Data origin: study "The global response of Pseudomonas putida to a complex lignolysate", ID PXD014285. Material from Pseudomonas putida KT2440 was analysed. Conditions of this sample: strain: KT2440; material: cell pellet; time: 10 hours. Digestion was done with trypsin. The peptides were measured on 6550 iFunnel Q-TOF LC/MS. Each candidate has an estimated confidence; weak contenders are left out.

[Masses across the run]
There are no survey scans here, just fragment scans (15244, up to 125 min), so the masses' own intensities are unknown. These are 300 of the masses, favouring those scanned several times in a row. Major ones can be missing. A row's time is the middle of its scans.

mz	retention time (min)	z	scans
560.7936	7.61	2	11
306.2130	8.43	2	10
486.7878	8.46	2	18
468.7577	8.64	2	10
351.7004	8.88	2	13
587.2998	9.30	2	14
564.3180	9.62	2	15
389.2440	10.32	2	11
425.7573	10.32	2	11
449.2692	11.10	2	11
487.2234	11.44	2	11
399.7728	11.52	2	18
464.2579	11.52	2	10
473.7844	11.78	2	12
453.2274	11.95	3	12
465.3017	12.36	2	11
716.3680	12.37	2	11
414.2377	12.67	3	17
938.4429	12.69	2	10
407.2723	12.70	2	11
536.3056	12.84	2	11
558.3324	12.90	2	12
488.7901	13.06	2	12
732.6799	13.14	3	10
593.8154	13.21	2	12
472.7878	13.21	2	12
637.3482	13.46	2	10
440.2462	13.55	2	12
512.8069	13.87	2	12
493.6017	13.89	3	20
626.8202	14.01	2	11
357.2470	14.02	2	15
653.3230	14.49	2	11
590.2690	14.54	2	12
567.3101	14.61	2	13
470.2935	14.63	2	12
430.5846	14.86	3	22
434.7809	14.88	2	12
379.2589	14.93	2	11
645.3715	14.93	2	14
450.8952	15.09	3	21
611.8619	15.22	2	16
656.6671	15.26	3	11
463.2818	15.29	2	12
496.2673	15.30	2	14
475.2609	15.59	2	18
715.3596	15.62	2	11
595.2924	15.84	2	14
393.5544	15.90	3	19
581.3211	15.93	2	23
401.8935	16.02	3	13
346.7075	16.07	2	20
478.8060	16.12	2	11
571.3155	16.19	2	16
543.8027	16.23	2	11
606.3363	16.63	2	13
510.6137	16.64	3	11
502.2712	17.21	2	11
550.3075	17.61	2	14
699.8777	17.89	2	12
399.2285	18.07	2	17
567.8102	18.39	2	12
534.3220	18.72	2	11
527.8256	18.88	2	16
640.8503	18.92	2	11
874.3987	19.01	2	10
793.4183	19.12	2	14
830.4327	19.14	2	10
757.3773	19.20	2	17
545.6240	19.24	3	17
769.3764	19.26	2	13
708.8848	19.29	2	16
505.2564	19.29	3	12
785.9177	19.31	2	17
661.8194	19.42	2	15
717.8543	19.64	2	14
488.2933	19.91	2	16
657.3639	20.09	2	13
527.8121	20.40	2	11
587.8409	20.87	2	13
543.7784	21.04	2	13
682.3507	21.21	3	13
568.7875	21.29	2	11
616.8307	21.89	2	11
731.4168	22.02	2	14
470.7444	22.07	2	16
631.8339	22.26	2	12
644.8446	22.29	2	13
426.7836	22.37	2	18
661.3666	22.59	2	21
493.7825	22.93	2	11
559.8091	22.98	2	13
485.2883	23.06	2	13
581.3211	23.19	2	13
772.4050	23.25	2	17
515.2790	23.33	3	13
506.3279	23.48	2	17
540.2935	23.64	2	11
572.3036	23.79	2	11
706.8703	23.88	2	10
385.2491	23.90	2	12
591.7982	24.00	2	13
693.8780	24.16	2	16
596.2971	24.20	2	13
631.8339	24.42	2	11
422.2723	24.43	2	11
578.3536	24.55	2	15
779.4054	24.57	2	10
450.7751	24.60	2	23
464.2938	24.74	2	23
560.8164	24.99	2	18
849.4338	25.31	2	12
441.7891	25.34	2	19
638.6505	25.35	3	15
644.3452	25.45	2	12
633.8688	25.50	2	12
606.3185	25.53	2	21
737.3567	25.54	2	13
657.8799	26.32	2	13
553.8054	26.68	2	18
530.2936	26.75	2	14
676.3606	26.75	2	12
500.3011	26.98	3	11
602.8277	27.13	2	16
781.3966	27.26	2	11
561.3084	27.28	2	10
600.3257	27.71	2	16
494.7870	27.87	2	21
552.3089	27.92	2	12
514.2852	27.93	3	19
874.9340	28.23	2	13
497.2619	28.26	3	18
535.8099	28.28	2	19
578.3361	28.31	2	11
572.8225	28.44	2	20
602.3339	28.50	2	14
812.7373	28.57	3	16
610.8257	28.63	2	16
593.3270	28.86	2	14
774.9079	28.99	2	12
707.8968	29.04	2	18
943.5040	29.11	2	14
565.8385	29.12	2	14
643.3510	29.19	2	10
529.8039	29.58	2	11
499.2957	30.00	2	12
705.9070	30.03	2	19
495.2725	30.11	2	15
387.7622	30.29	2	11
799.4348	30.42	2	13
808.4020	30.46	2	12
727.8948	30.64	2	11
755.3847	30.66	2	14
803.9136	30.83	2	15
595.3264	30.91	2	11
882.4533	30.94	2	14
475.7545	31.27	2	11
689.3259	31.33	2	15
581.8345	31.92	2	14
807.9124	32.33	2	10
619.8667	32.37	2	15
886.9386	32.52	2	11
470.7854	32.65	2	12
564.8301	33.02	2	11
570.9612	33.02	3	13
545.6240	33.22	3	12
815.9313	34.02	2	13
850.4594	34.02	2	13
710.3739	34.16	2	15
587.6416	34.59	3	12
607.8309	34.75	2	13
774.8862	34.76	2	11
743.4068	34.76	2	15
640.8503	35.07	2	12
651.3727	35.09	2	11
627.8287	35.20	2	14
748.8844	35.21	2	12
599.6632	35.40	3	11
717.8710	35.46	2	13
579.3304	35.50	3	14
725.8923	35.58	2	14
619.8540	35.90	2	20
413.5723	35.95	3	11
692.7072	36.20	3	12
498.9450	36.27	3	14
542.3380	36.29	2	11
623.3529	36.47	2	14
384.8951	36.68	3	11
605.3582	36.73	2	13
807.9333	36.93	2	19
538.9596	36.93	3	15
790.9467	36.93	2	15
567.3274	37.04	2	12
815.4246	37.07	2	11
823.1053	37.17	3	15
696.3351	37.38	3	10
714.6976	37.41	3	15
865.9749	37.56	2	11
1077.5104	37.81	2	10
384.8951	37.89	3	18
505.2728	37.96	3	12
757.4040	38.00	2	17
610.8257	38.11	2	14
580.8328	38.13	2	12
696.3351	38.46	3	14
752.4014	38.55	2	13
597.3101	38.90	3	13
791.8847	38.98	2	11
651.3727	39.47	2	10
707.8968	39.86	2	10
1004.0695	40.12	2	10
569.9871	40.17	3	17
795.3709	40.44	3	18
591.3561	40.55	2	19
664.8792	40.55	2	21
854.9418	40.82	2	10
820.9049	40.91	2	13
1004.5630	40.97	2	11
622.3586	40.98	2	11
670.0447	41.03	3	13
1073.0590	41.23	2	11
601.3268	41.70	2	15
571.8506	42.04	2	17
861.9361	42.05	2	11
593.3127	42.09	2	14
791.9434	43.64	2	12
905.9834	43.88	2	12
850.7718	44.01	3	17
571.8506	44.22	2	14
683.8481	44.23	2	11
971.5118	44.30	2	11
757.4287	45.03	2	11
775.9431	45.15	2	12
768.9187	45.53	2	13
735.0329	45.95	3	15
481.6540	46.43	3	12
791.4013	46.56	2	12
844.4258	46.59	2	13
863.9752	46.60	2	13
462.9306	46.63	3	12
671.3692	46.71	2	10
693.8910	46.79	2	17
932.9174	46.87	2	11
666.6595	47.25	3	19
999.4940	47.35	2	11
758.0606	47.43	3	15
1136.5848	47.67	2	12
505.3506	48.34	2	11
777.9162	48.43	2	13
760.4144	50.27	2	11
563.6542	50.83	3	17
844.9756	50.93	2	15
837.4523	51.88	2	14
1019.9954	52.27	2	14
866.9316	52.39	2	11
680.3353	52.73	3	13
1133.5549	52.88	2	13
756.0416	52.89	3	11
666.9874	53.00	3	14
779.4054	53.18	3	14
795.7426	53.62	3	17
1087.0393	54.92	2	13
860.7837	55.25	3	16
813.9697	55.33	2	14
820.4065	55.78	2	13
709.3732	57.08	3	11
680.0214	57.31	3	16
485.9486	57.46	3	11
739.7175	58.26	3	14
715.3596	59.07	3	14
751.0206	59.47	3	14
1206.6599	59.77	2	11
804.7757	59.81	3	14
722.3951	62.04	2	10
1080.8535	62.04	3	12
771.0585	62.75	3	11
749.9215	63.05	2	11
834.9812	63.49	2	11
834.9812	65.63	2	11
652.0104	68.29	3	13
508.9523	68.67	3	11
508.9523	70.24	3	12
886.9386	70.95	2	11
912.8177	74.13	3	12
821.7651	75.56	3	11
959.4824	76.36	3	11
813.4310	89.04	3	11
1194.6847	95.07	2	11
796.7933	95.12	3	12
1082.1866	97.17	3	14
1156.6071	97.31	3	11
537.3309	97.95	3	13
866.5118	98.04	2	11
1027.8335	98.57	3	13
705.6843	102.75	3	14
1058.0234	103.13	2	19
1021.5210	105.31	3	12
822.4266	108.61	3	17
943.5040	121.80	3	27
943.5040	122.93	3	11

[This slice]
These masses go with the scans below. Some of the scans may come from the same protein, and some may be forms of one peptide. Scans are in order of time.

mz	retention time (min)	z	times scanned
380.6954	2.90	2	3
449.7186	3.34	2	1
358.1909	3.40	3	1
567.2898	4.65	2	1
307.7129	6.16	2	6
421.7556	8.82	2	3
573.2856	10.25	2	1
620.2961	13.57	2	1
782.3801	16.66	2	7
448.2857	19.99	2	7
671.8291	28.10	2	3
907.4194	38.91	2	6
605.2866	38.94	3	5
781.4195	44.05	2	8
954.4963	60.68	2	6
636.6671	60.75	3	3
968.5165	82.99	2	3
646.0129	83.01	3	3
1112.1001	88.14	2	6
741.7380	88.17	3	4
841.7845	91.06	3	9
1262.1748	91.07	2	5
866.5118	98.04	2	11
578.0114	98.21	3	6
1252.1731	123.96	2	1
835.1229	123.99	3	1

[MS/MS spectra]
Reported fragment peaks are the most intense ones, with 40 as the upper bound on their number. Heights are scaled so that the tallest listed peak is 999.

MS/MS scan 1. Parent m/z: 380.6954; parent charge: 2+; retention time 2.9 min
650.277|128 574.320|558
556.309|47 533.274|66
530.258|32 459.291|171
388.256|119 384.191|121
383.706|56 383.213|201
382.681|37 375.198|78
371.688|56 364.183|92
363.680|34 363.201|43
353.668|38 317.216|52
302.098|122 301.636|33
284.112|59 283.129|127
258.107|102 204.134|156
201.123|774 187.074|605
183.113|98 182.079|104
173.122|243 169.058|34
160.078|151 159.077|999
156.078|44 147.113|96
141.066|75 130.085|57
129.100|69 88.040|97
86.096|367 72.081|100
Fragment assignments:
86.096 → immonium L/I
88.040 → a1
130.085 → y1-NH3
147.113 → y1
159.077 → a2
160.078 → a2 iso1
169.058 → b2-H2O
187.074 → b2
204.134 → y2
258.107 → int(ADA)
302.098 → b3
317.216 → y3
371.688 → precursor-H2O++
388.256 → y4
459.291 → y5
556.309 → y6-H2O
574.320 → y6
Candidate: DADAALGK, probable
Source protein: Serine hydroxymethyltransferase 2 (glyA2, Q88Q27)

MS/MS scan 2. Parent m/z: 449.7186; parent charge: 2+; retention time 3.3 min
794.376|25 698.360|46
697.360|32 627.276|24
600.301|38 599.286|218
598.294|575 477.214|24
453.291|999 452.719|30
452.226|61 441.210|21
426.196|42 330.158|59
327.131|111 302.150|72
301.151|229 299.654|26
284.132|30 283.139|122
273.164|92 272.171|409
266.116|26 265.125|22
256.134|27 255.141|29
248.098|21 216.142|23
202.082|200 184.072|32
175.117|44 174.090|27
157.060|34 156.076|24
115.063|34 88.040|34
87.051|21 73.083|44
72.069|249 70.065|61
Fragment assignments:
70.065 → immonium P
88.040 → immonium D
174.090 → a2
175.117 → y1
184.072 → b2-H2O
202.082 → b2
255.141 → y2-NH3
272.171 → y2
283.139 → b3-H2O
299.654 → y5++
301.151 → b3
327.131 → int(PND)
426.196 → int(VPND)
441.210 → precursor-NH3++
598.294 → y5
627.276 → b6
697.360 → y6
Candidate: NSVPNDPR, confident
Source protein: Serine hydroxymethyltransferase 2 (glyA2, Q88Q27)

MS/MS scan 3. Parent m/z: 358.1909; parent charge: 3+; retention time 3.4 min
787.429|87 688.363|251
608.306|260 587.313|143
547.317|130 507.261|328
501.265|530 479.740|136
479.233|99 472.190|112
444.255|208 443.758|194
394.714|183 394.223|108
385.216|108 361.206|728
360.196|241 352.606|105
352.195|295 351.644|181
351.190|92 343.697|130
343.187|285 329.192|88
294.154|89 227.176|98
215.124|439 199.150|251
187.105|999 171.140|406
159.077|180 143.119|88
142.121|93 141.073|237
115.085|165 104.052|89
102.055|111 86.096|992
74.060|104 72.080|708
Fragment assignments:
72.080 → immonium V
74.060 → y1++
159.077 → a2
352.195 → precursor-H2O+++
385.216 → y3
394.223 → y7++
443.758 → y8++
444.255 → y8++ iso1
501.265 → y9++
587.313 → b6
688.363 → b7
787.429 → y7
Candidate: ADVVTTTTHK, probable
Source protein: Serine hydroxymethyltransferase 2 (glyA2, Q88Q27) (or a close relative)

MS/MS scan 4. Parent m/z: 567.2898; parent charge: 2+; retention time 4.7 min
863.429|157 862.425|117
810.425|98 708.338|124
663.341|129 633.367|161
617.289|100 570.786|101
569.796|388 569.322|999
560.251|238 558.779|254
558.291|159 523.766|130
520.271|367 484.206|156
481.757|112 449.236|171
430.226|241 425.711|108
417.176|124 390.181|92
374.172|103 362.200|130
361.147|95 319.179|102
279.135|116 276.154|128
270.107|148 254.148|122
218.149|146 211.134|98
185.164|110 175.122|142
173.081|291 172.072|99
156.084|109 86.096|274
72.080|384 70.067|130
Fragment assignments:
72.080 → immonium V
86.096 → immonium L/I
254.148 → b3-H2O
362.200 → y3
449.236 → y4
484.206 → b5-NH3
520.271 → y5
558.291 → precursor-H2O++
558.779 → precursor-NH3++
633.367 → y6
862.425 → y8
Candidate: ATVDNIASSQK, confident
Source protein: Dipeptidase (PP_0308, Q88R26)

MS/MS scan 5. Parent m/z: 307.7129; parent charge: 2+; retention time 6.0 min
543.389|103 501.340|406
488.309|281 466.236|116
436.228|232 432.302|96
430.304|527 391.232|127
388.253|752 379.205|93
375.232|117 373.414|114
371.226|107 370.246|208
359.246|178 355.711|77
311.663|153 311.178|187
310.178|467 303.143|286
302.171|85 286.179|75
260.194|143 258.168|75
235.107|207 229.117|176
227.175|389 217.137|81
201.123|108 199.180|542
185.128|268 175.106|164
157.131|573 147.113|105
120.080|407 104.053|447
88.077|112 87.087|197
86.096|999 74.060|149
Fragment assignments: nothing assigned
Candidate: unknown

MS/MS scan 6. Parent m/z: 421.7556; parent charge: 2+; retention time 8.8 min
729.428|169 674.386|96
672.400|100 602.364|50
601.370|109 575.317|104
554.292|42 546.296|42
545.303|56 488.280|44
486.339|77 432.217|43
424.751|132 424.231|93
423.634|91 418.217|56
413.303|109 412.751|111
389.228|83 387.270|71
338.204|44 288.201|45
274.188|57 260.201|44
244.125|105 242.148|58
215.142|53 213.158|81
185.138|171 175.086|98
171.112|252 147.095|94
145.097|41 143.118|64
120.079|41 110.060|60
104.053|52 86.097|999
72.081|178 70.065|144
Fragment assignments:
72.081 → immonium V
86.097 → immonium L/I
143.118 → a2
171.112 → b2
213.158 → int(VL)
242.148 → b3
288.201 → y2
387.270 → y3
412.751 → precursor-H2O++
486.339 → y4
601.370 → y5
672.400 → y6
729.428 → y7
Candidate: LGADVVLR, confident
Source protein: Valine--tRNA ligase (valS, Q88P76)

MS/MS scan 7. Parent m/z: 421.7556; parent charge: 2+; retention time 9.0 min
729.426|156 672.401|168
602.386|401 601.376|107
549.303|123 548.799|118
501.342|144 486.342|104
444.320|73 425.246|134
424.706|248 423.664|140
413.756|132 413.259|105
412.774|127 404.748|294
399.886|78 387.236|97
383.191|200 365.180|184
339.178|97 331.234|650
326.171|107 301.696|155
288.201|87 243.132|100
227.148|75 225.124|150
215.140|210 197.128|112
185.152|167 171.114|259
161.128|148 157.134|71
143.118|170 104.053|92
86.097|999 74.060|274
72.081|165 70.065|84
The same precursor as scan 6 and at about the same time. Recurring here: scan 6's b2, y2, y4, y5, y6 and y7.
Fragment assignments:
72.081 → immonium V
86.097 → immonium L/I
143.118 → a2
171.114 → b2
288.201 → y2
486.342 → y4
601.376 → y5
672.401 → y6
729.426 → y7
Candidate: LGADVVLR, confident
Source protein: Valine--tRNA ligase (valS, Q88P76)

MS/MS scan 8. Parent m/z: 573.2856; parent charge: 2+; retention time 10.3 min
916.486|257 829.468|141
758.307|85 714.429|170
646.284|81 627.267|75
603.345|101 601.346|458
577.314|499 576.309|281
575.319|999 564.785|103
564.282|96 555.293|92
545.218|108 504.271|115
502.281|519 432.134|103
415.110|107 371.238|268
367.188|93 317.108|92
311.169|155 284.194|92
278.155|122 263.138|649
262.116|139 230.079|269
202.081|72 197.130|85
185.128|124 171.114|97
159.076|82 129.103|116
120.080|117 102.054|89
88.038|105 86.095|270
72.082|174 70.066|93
Fragment assignments:
70.066 → immonium P
72.082 → immonium V
86.095 → immonium L/I
88.038 → a1
202.081 → a2
230.079 → b2
317.108 → b3
371.238 → y3
415.110 → b4-NH3
432.134 → b4
502.281 → y4
545.218 → b5
564.282 → precursor-H2O++
564.785 → precursor-H2O++ iso1
601.346 → y5
627.267 → b6-NH3
714.429 → y6
758.307 → b7-NH3
916.486 → y8
Candidate: DNSDLVMPVR, probable
Source protein: Dipeptidase (PP_0308, Q88R26)

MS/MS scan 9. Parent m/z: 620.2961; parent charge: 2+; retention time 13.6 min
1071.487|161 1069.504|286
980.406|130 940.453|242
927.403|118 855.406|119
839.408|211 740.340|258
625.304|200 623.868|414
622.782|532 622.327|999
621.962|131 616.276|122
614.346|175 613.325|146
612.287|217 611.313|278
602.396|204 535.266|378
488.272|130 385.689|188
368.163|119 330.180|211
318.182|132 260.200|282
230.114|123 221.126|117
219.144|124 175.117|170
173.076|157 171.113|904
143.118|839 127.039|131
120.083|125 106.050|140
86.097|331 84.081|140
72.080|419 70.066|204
Fragment assignments:
72.080 → immonium V
120.083 → immonium F
143.118 → a2
171.113 → b2
175.117 → y1
330.180 → y3-NH3
625.304 → y5
740.340 → y6
839.408 → y7
940.453 → y8
1069.504 → y9
Candidate: AVETVDFMTAR, probable
Source protein: GMP synthase [glutamine-hydrolyzing] (guaA, Q88P21)

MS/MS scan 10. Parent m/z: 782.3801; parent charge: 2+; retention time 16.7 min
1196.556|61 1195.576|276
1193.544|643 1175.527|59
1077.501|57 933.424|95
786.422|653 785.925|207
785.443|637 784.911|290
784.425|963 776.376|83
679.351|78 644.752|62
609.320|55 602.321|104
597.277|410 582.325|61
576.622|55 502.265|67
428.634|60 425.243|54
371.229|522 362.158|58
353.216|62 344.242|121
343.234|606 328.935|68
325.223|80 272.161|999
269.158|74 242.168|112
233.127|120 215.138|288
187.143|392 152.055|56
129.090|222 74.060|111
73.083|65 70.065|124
Fragment assignments:
70.065 → immonium P
74.060 → a1
187.143 → a2
215.138 → b2
272.161 → b3
343.234 → a4
353.216 → b4-H2O
371.229 → b4
597.277 → y11++
602.321 → y6
933.424 → y9
1175.527 → y11-H2O
1193.544 → y11
Candidate: TLGVPYTDDDIAGAR, probable
Source protein: Cytochrome c oxidase subunit, cbb3-type (ccoO-I, Q88F48)

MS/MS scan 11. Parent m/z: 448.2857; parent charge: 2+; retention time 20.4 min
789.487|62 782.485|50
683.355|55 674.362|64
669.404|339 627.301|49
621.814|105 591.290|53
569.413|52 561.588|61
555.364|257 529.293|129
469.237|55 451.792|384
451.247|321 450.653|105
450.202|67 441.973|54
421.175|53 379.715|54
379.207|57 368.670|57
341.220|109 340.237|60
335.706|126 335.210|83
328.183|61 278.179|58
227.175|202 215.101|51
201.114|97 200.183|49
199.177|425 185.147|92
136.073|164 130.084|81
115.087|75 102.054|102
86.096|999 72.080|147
Fragment assignments:
86.096 → immonium L/I
199.177 → a2
227.175 → b2
278.179 → y5++
335.210 → y6++
341.220 → b3
555.364 → y5
669.404 → y6
782.485 → y7
Candidate: IINPLGIR, likely
Source protein: Dipeptidase (PP_0308, Q88R26), if the peptide is right

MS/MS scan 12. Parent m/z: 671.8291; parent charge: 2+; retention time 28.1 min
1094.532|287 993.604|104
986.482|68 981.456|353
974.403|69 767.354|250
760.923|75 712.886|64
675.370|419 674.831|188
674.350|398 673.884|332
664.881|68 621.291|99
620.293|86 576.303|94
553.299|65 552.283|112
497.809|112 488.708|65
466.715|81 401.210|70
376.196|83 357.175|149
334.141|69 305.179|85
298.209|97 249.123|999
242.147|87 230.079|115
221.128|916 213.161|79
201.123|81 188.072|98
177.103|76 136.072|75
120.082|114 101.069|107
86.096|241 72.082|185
Fragment assignments:
72.082 → immonium V
86.096 → immonium L/I
120.082 → immonium F
221.128 → a2
249.123 → b2
305.179 → y3
334.141 → int(FDA)
576.303 → b5
620.293 → y6
767.354 → y7
981.456 → y9
1094.532 → y10
Candidate: TFIDVFDAEASK, probable
Source protein: GMP synthase [glutamine-hydrolyzing] (guaA, Q88P21)

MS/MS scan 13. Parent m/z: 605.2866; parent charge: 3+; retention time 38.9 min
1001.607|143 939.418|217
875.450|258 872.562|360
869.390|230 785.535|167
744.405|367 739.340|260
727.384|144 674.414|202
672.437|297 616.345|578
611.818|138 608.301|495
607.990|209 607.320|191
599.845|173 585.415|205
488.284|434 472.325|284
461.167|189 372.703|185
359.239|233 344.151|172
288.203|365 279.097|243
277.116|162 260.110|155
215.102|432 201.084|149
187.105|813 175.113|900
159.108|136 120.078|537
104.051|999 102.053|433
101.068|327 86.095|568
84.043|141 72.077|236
Fragment assignments:
86.095 → immonium L/I
104.051 → immonium M
120.078 → immonium F
260.110 → int(MQ)
279.097 → b2
288.203 → y2
359.239 → y3
372.703 → y6++
461.167 → b4-H2O
488.284 → y4
616.345 → y5
727.384 → y6-NH3
739.340 → b6
744.405 → y6
875.450 → y7
939.418 → b8
Candidate: YDAELFEAMQQEALR, probable
Source protein: Serine hydroxymethyltransferase 2 (glyA2, Q88Q27)

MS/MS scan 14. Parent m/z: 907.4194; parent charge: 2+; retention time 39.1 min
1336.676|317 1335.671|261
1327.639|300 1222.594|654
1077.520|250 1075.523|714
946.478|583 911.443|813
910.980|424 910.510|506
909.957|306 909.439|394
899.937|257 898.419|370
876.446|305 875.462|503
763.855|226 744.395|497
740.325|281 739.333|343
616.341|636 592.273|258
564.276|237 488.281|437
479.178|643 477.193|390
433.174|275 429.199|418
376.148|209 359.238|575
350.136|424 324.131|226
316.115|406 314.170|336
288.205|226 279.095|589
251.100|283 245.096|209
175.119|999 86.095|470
Same neutral mass as scan 13, in a different charge state and at about the same time. Shared peaks include scan 13's b2, b6, y2, y3, y4, y5 and y6.
Fragment assignments:
86.095 → immonium L/I
175.119 → y1
251.100 → a2
279.095 → b2
288.205 → y2
314.170 → int(AEL)
316.115 → int(DAE)
350.136 → b3
359.238 → y3
429.199 → int(DAEL)
479.178 → b4
488.281 → y4
616.341 → y5
739.333 → b6
744.395 → y6
898.419 → precursor-H2O++
946.478 → y8
1075.523 → y9
1222.594 → y10
1335.671 → y11
1336.676 → y11 iso1
Candidate: YDAELFEAMQQEALR, confident
Source protein: Serine hydroxymethyltransferase 2 (glyA2, Q88Q27)

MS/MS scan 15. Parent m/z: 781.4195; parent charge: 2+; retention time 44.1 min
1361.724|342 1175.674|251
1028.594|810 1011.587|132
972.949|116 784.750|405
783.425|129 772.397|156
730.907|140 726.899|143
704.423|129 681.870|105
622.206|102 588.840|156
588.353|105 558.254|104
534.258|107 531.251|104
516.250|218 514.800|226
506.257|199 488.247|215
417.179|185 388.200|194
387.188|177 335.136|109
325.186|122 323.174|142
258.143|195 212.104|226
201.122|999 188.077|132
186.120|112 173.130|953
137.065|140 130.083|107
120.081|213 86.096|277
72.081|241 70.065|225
Fragment assignments:
70.065 → immonium P
72.081 → immonium V
86.096 → immonium L/I
120.081 → immonium F
173.130 → a2
201.122 → b2
212.104 → int(PN)
258.143 → b3
325.186 → int(PNL)
387.188 → b4
506.257 → a5
514.800 → y9++
516.250 → b5-H2O
534.258 → b5
704.423 → y6
730.907 → y13++
1011.587 → y9-NH3
1028.594 → y9
1175.674 → y10
1361.724 → y12
Candidate: TVGEFPNLTETLLK, probable
Source protein: Dipeptidase (PP_0308, Q88R26)

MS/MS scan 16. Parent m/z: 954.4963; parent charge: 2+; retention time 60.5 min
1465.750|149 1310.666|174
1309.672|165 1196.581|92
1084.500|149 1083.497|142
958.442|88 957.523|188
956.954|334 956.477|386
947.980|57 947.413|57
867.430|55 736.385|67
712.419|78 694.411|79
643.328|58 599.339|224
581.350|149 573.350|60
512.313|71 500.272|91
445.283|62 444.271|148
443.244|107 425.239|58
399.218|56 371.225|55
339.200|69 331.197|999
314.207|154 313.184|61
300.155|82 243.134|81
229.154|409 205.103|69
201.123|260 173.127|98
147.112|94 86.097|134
Fragment assignments:
86.097 → immonium L/I
147.112 → y1
173.127 → a2
201.123 → b2
243.134 → int(LE)
300.155 → int(LEG)
313.184 → y3-H2O
314.207 → b3
331.197 → y3
425.239 → b4-H2O
443.244 → b4
500.272 → b5
599.339 → b6
694.411 → b7-H2O
712.419 → b7
736.385 → y6
867.430 → y7
1083.497 → y9
1084.500 → y9 iso1
1196.581 → y10
1309.672 → y11
1310.666 → y11 iso1
1465.750 → y13
Candidate: SILEGVLLDTMYEIPSK, confident
Source protein: ATP-dependent Clp protease ATP-binding subunit ClpX (clpX, Q88KI9)

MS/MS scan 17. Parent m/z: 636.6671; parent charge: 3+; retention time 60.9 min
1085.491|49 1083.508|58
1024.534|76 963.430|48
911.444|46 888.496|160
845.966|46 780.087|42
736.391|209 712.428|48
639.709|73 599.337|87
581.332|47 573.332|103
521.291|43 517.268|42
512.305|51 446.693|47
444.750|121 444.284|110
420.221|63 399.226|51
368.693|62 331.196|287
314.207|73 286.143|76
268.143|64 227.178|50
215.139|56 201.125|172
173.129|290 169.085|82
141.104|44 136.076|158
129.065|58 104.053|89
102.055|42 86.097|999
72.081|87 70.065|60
Same neutral mass as scan 16, at another charge and at about the same time. The peaks in common include that scan's b2, b3, b6, b7, y3, y6 and y9.
Fragment assignments:
70.065 → immonium P
72.081 → immonium V
86.097 → immonium L/I
102.055 → immonium E
104.053 → immonium M
136.076 → immonium Y
173.129 → a2
201.125 → b2
227.178 → int(IL)
286.143 → int(EGV)
314.207 → b3
331.196 → y3
368.693 → y6++
399.226 → int(LEGV)
444.284 → y4
573.332 → y5
581.332 → b6-H2O
599.337 → b6
712.428 → b7
736.391 → y6
1083.508 → y9
Candidate: SILEGVLLDTMYEIPSK, confident
Source protein: ATP-dependent Clp protease ATP-binding subunit ClpX (clpX, Q88KI9)

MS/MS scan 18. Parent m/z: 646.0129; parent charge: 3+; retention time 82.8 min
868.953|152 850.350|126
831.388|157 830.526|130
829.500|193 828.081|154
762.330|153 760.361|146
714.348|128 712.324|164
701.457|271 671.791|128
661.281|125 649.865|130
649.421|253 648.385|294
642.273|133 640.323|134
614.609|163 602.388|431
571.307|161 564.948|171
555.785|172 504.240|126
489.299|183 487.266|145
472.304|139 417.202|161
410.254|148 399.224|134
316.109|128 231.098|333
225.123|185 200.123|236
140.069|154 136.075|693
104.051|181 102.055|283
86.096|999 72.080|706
Fragment assignments:
72.080 → immonium V
86.096 → immonium L/I
102.055 → immonium E
104.051 → immonium M
136.075 → immonium Y
231.098 → b2
399.224 → int(DALV)
489.299 → y5
602.388 → y6
661.281 → b6
701.457 → y7
760.361 → b7
829.500 → y8
831.388 → b8
Candidate: TEMDALVAYLQVLGTAIK, probable
Source protein: Cytochrome c oxidase subunit, cbb3-type (ccoO-I, Q88F48)

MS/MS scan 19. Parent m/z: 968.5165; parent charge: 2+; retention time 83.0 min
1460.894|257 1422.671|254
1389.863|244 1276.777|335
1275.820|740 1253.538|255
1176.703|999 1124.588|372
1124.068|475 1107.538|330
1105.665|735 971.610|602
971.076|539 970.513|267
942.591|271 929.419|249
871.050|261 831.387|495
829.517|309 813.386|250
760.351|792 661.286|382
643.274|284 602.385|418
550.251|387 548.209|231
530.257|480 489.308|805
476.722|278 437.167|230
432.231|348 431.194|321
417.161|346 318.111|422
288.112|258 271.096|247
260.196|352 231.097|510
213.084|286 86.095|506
Same neutral mass as scan 18, in a different charge state and at about the same time. Recurring here: that scan's b2, b6, b7, b8, y5, y6 and y8.
Fragment assignments:
86.095 → immonium L/I
213.084 → b2-H2O
231.097 → b2
260.196 → y2
318.111 → int(MDA)
431.194 → int(MDAL)
489.308 → y5
548.209 → b5
602.385 → y6
643.274 → b6-H2O
661.286 → b6
760.351 → b7
813.386 → b8-H2O
829.517 → y8
831.387 → b8
942.591 → y9
1105.665 → y10
1107.538 → b10
1176.703 → y11
Candidate: TEMDALVAYLQVLGTAIK, confident
Source protein: Cytochrome c oxidase subunit, cbb3-type (ccoO-I, Q88F48)

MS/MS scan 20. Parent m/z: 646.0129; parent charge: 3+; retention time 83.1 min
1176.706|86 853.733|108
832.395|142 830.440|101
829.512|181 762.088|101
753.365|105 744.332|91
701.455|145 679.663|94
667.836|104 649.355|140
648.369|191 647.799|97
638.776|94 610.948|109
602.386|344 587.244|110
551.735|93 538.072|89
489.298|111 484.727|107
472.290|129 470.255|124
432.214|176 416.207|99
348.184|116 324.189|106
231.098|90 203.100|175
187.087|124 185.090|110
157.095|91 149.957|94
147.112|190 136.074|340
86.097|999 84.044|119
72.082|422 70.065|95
The same precursor as scan 18 and at about the same time. Shared peaks include that scan's b2, y5, y6, y7 and y8.
Fragment assignments:
72.082 → immonium V
84.044 → immonium E-H2O
86.097 → immonium L/I
136.074 → immonium Y
147.112 → y1
203.100 → a2
231.098 → b2
489.298 → y5
602.386 → y6
701.455 → y7
829.512 → y8
1176.706 → y11
Candidate: TEMDALVAYLQVLGTAIK, probable
Source protein: Cytochrome c oxidase subunit, cbb3-type (ccoO-I, Q88F48)

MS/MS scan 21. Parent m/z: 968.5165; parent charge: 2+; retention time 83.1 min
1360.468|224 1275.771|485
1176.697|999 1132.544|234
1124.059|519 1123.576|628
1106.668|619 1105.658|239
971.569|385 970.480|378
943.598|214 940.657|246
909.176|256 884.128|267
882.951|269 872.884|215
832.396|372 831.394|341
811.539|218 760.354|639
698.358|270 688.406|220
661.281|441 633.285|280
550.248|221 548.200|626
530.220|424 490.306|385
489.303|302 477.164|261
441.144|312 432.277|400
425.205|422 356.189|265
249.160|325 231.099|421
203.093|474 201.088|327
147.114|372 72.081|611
Same precursor as scan 19 and at about the same time. Shared peaks include that scan's b2, b5, b6, b7, b8, y5, y10 and y11.
Fragment assignments:
72.081 → immonium V
147.114 → y1
231.099 → b2
432.277 → y4
477.164 → b4
489.303 → y5
548.200 → b5
661.281 → b6
760.354 → b7
831.394 → b8
1105.658 → y10
1176.697 → y11
1275.771 → y12
Candidate: TEMDALVAYLQVLGTAIK, confident
Source protein: Cytochrome c oxidase subunit, cbb3-type (ccoO-I, Q88F48)

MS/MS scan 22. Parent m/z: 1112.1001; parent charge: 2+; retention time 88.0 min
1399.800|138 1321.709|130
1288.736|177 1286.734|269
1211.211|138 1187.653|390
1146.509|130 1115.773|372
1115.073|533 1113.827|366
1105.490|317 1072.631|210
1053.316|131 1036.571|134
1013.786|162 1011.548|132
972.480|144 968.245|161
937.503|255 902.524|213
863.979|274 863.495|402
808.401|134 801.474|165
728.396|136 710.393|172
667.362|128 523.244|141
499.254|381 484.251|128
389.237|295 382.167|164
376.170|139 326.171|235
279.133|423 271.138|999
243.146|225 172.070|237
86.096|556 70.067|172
Fragment assignments:
70.067 → immonium P
86.096 → immonium L/I
172.070 → b2
243.146 → a3
271.138 → b3
326.171 → int(LDP)
389.237 → y3
499.254 → b5
801.474 → y7
902.524 → y8
937.503 → b9
1036.571 → b10
1072.631 → y10
1187.653 → y11
1286.734 → y12
1321.709 → b13
1399.800 → y13
Candidate: GNVLDPLDIVDGITLDALLEK, confident
Source protein: Valine--tRNA ligase (valS, Q88P76)

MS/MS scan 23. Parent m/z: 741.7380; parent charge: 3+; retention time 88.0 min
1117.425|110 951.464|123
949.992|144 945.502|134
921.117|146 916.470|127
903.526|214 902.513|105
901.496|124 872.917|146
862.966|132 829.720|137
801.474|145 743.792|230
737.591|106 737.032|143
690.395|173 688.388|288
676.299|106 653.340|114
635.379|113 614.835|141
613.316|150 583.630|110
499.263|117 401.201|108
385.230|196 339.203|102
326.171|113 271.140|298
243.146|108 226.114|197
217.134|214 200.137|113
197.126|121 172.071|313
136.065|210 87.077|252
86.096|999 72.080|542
Same neutral mass as scan 22, at another charge and at about the same time. Recurring here: scan 22's b2, b3, y7 and y8.
Fragment assignments:
72.080 → immonium V
86.096 → immonium L/I
172.071 → b2
243.146 → a3
271.140 → b3
326.171 → int(LDP)
401.201 → int(TLDA)
688.388 → y6
801.474 → y7
902.513 → y8
Candidate: GNVLDPLDIVDGITLDALLEK, probable
Source protein: Valine--tRNA ligase (valS, Q88P76)

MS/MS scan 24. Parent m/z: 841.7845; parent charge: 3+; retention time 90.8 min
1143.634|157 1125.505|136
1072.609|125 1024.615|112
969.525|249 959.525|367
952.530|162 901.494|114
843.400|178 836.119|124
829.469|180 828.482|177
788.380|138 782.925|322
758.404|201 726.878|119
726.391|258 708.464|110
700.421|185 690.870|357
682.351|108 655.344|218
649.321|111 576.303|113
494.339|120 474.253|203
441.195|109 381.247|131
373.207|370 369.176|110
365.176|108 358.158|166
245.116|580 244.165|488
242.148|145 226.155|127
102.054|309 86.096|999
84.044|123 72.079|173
Fragment assignments:
72.079 → immonium V
84.044 → immonium E-H2O
86.096 → immonium L/I
102.054 → immonium E
226.155 → y2-H2O
242.148 → int(QI)
244.165 → y2
358.158 → int(LDE)
373.207 → y3
381.247 → int(PVLA)
474.253 → y4
494.339 → b5
700.421 → y6
708.464 → b7
828.482 → y7
836.119 → precursor-NH3+++
952.530 → b9
959.525 → y8
1072.609 → y9
1143.634 → y10
Candidate: LPVLATLDELDEAALMQILTEPK, confident
Source protein: ATP-dependent Clp protease ATP-binding subunit ClpX (clpX, Q88KI9)

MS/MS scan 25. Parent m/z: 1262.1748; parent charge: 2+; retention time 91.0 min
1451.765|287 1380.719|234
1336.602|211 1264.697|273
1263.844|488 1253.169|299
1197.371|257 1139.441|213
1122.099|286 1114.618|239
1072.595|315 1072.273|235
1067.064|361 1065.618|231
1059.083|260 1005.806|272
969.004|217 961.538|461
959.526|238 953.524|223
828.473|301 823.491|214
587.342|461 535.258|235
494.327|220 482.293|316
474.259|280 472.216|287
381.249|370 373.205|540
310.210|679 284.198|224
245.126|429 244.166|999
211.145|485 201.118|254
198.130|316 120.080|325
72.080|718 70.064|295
The same neutral mass as scan 24, in a different charge state and at about the same time. Shared peaks include that scan's b5, y2, y3, y4, y7, y8 and y9.
Fragment assignments:
70.064 → immonium P
72.080 → immonium V
211.145 → b2
244.166 → y2
284.198 → int(VLA)
310.210 → b3
373.205 → y3
381.249 → int(PVLA)
474.259 → y4
482.293 → int(PVLAT)
494.327 → b5
587.342 → y5
823.491 → b8
828.473 → y7
959.526 → y8
1065.618 → b10
1072.595 → y9
1253.169 → precursor-H2O++
1380.719 → b13
1451.765 → b14
Candidate: LPVLATLDELDEAALMQILTEPK, probable
Source protein: ATP-dependent Clp protease ATP-binding subunit ClpX (clpX, Q88KI9)

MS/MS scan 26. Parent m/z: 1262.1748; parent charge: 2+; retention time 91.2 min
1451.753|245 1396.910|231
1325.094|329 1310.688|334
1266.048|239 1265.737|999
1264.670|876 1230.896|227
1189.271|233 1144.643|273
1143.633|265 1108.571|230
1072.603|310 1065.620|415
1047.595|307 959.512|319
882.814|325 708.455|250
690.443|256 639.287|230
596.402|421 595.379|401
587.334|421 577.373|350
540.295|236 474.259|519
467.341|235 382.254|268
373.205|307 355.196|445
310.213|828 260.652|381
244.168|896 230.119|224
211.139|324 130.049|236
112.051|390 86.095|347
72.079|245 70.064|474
Same precursor as scan 25 and at about the same time. Shared peaks include that scan's b10, b14, y2, y3, y4, y5, y8 and y9.
Fragment assignments:
70.064 → immonium P
72.079 → immonium V
86.095 → immonium L/I
211.139 → b2
244.168 → y2
310.213 → b3
355.196 → y3-H2O
373.205 → y3
474.259 → y4
577.373 → b6-H2O
587.334 → y5
595.379 → b6
690.443 → b7-H2O
708.455 → b7
959.512 → y8
1047.595 → b10-H2O
1065.620 → b10
1072.603 → y9
1143.633 → y10
1144.643 → y10 iso1
1451.753 → b14
Candidate: LPVLATLDELDEAALMQILTEPK, confident
Source protein: ATP-dependent Clp protease ATP-binding subunit ClpX (clpX, Q88KI9)

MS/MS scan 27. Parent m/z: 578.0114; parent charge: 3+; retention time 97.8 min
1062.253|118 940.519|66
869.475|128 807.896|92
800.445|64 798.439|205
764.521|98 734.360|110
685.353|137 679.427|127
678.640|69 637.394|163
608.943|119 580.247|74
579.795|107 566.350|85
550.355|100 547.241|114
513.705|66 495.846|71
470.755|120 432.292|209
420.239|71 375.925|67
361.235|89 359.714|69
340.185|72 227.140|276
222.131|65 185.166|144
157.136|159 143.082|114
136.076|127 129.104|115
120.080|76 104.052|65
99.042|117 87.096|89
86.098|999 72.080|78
Fragment assignments:
86.098 → immonium L/I
120.080 → immonium F
136.076 → immonium Y
340.185 → int(LPE)
470.755 → y8++
679.427 → b6
685.353 → y5
798.439 → y6
869.475 → y7
940.519 → y8
Candidate: LLLLPEIAALFDLYK, probable
Source protein: ATP synthase subunit delta (atpH, Q88BX1)

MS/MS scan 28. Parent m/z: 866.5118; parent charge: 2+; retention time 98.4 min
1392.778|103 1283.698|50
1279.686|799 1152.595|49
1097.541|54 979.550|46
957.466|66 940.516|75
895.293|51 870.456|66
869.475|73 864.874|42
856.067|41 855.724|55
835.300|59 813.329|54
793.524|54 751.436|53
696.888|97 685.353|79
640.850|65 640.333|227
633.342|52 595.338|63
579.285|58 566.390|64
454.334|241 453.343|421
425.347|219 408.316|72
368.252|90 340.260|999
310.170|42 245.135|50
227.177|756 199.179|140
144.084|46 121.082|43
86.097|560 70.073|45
The same neutral mass as scan 27, at another charge. Recurring here: scan 27's y5, y7 and y8.
Fragment assignments:
86.097 → immonium L/I
199.179 → a2
227.177 → b2
310.170 → y2
340.260 → b3
425.347 → a4
453.343 → b4
685.353 → y5
696.888 → y12++
869.475 → y7
940.516 → y8
1279.686 → y11
1392.778 → y12
Candidate: LLLLPEIAALFDLYK, confident
Source protein: ATP synthase subunit delta (atpH, Q88BX1)

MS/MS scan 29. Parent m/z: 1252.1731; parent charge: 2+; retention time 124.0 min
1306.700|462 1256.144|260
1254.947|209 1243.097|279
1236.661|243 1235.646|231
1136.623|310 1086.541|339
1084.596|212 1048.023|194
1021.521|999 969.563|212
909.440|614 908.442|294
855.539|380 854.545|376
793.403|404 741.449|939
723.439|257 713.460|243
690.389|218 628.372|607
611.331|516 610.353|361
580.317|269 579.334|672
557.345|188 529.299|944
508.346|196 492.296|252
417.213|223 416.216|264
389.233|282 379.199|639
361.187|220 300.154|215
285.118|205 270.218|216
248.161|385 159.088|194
Fragment assignments:
248.161 → y2
285.118 → b4-H2O
300.154 → int(DIA)
361.187 → y3-H2O
379.199 → y3
416.216 → b5
529.299 → b6
610.353 → b7-H2O
628.372 → b7
713.460 → a8
723.439 → b8-H2O
741.449 → b8
793.403 → y7
854.545 → b9
908.442 → y8
969.563 → b10
1021.521 → y9
1084.596 → b11
1235.646 → y11
1306.700 → y12
Candidate: AGSSLLVLIDDIATLLDDVSLMTK, confident
Source protein: Conserved inner membrane protein (yedI, Q88F06)

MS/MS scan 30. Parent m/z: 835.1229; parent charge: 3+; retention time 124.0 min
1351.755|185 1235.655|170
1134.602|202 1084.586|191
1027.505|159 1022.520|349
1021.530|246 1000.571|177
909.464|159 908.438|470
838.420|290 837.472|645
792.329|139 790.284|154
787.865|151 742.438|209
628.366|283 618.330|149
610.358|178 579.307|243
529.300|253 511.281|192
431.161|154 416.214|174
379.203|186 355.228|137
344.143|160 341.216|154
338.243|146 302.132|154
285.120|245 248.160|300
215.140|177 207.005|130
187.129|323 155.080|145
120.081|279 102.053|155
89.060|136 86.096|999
The same neutral mass as scan 29, in a different charge state and at about the same time. The peaks in common include scan 29's b6, b7, b11, y2, y3, y8, y9 and y11.
Fragment assignments:
86.096 → immonium L/I
215.140 → int(TL)
248.160 → y2
285.120 → b4-H2O
302.132 → int(DVS)
344.143 → int(IDD)
379.203 → y3
416.214 → b5
511.281 → b6-H2O
529.300 → b6
610.358 → b7-H2O
618.330 → y11++
628.366 → b7
908.438 → y8
1021.530 → y9
1084.586 → b11
1134.602 → y10
1235.655 → y11
1351.755 → b14-H2O
Candidate: AGSSLLVLIDDIATLLDDVSLMTK, probable
Source protein: Conserved inner membrane protein (yedI, Q88F06)

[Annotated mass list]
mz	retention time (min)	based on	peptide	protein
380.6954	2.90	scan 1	DADAALGK	glyA2
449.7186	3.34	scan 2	NSVPNDPR	glyA2
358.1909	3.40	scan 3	ADVVTTTTHK	glyA2 (or a close relative)
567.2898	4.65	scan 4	ATVDNIASSQK	Dipeptidase (Q88R26)
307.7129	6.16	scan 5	unknown	-
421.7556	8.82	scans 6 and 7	LGADVVLR	valS
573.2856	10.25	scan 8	DNSDLVMPVR	Dipeptidase (Q88R26)
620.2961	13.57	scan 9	AVETVDFMTAR	guaA
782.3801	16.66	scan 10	TLGVPYTDDDIAGAR	ccoO-I
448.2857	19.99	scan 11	IINPLGIR (uncertain)	Dipeptidase (Q88R26), if the peptide is right
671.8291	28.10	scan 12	TFIDVFDAEASK	guaA
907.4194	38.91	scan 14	YDAELFEAMQQEALR	glyA2
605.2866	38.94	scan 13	YDAELFEAMQQEALR	glyA2
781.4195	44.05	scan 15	TVGEFPNLTETLLK	Dipeptidase (Q88R26)
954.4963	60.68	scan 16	SILEGVLLDTMYEIPSK	clpX
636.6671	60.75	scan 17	SILEGVLLDTMYEIPSK	clpX
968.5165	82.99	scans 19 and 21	TEMDALVAYLQVLGTAIK	ccoO-I
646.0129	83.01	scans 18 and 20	TEMDALVAYLQVLGTAIK	ccoO-I
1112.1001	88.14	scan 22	GNVLDPLDIVDGITLDALLEK	valS
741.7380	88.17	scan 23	GNVLDPLDIVDGITLDALLEK	valS
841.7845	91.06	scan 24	LPVLATLDELDEAALMQILTEPK	clpX
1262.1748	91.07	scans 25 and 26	LPVLATLDELDEAALMQILTEPK	clpX
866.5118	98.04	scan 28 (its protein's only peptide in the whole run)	LLLLPEIAALFDLYK	atpH (rests on one peptide)
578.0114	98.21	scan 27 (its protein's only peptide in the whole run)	LLLLPEIAALFDLYK	atpH (rests on one peptide)
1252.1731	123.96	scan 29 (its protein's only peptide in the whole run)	AGSSLLVLIDDIATLLDDVSLMTK	yedI (rests on one peptide)
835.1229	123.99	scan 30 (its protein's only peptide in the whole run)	AGSSLLVLIDDIATLLDDVSLMTK	yedI (rests on one peptide)

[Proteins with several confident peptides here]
- Scans 1, 2, 3, 13 and 14: 4 peptides of Serine hydroxymethyltransferase 2 (glyA2, Q88Q27). These scans cover residues 11-25, 220-229, 331-338 and 346-353 of its 417 residues. 1 of the peptides could also come from a close relative.
- Scans 4, 8 and 15: 3 peptides of Dipeptidase (PP_0308, Q88R26). These scans cover residues 49-59, 63-72 and 286-299 of its 325 residues. Scan 11 may belong here too.
- Scans 6, 7, 22 and 23: 2 peptides of Valine--tRNA ligase (valS, Q88P76). These scans cover residues 457-464 and 557-577 of its 948 residues.
- Scans 9 and 12: 2 peptides of GMP synthase [glutamine-hydrolyzing] (guaA, Q88P21). These scans cover residues 314-325 and 474-484 of its 525 residues.
- Scans 10, 18, 19, 20 and 21: 2 peptides of Cytochrome c oxidase subunit, cbb3-type (ccoO-I, Q88F48). These scans cover residues 161-175 and 182-199 of its 202 residues.
- Scans 16, 17, 24, 25 and 26: 2 peptides of ATP-dependent Clp protease ATP-binding subunit ClpX (clpX, Q88KI9). These scans cover residues 324-346 and 390-406 of its 442 residues.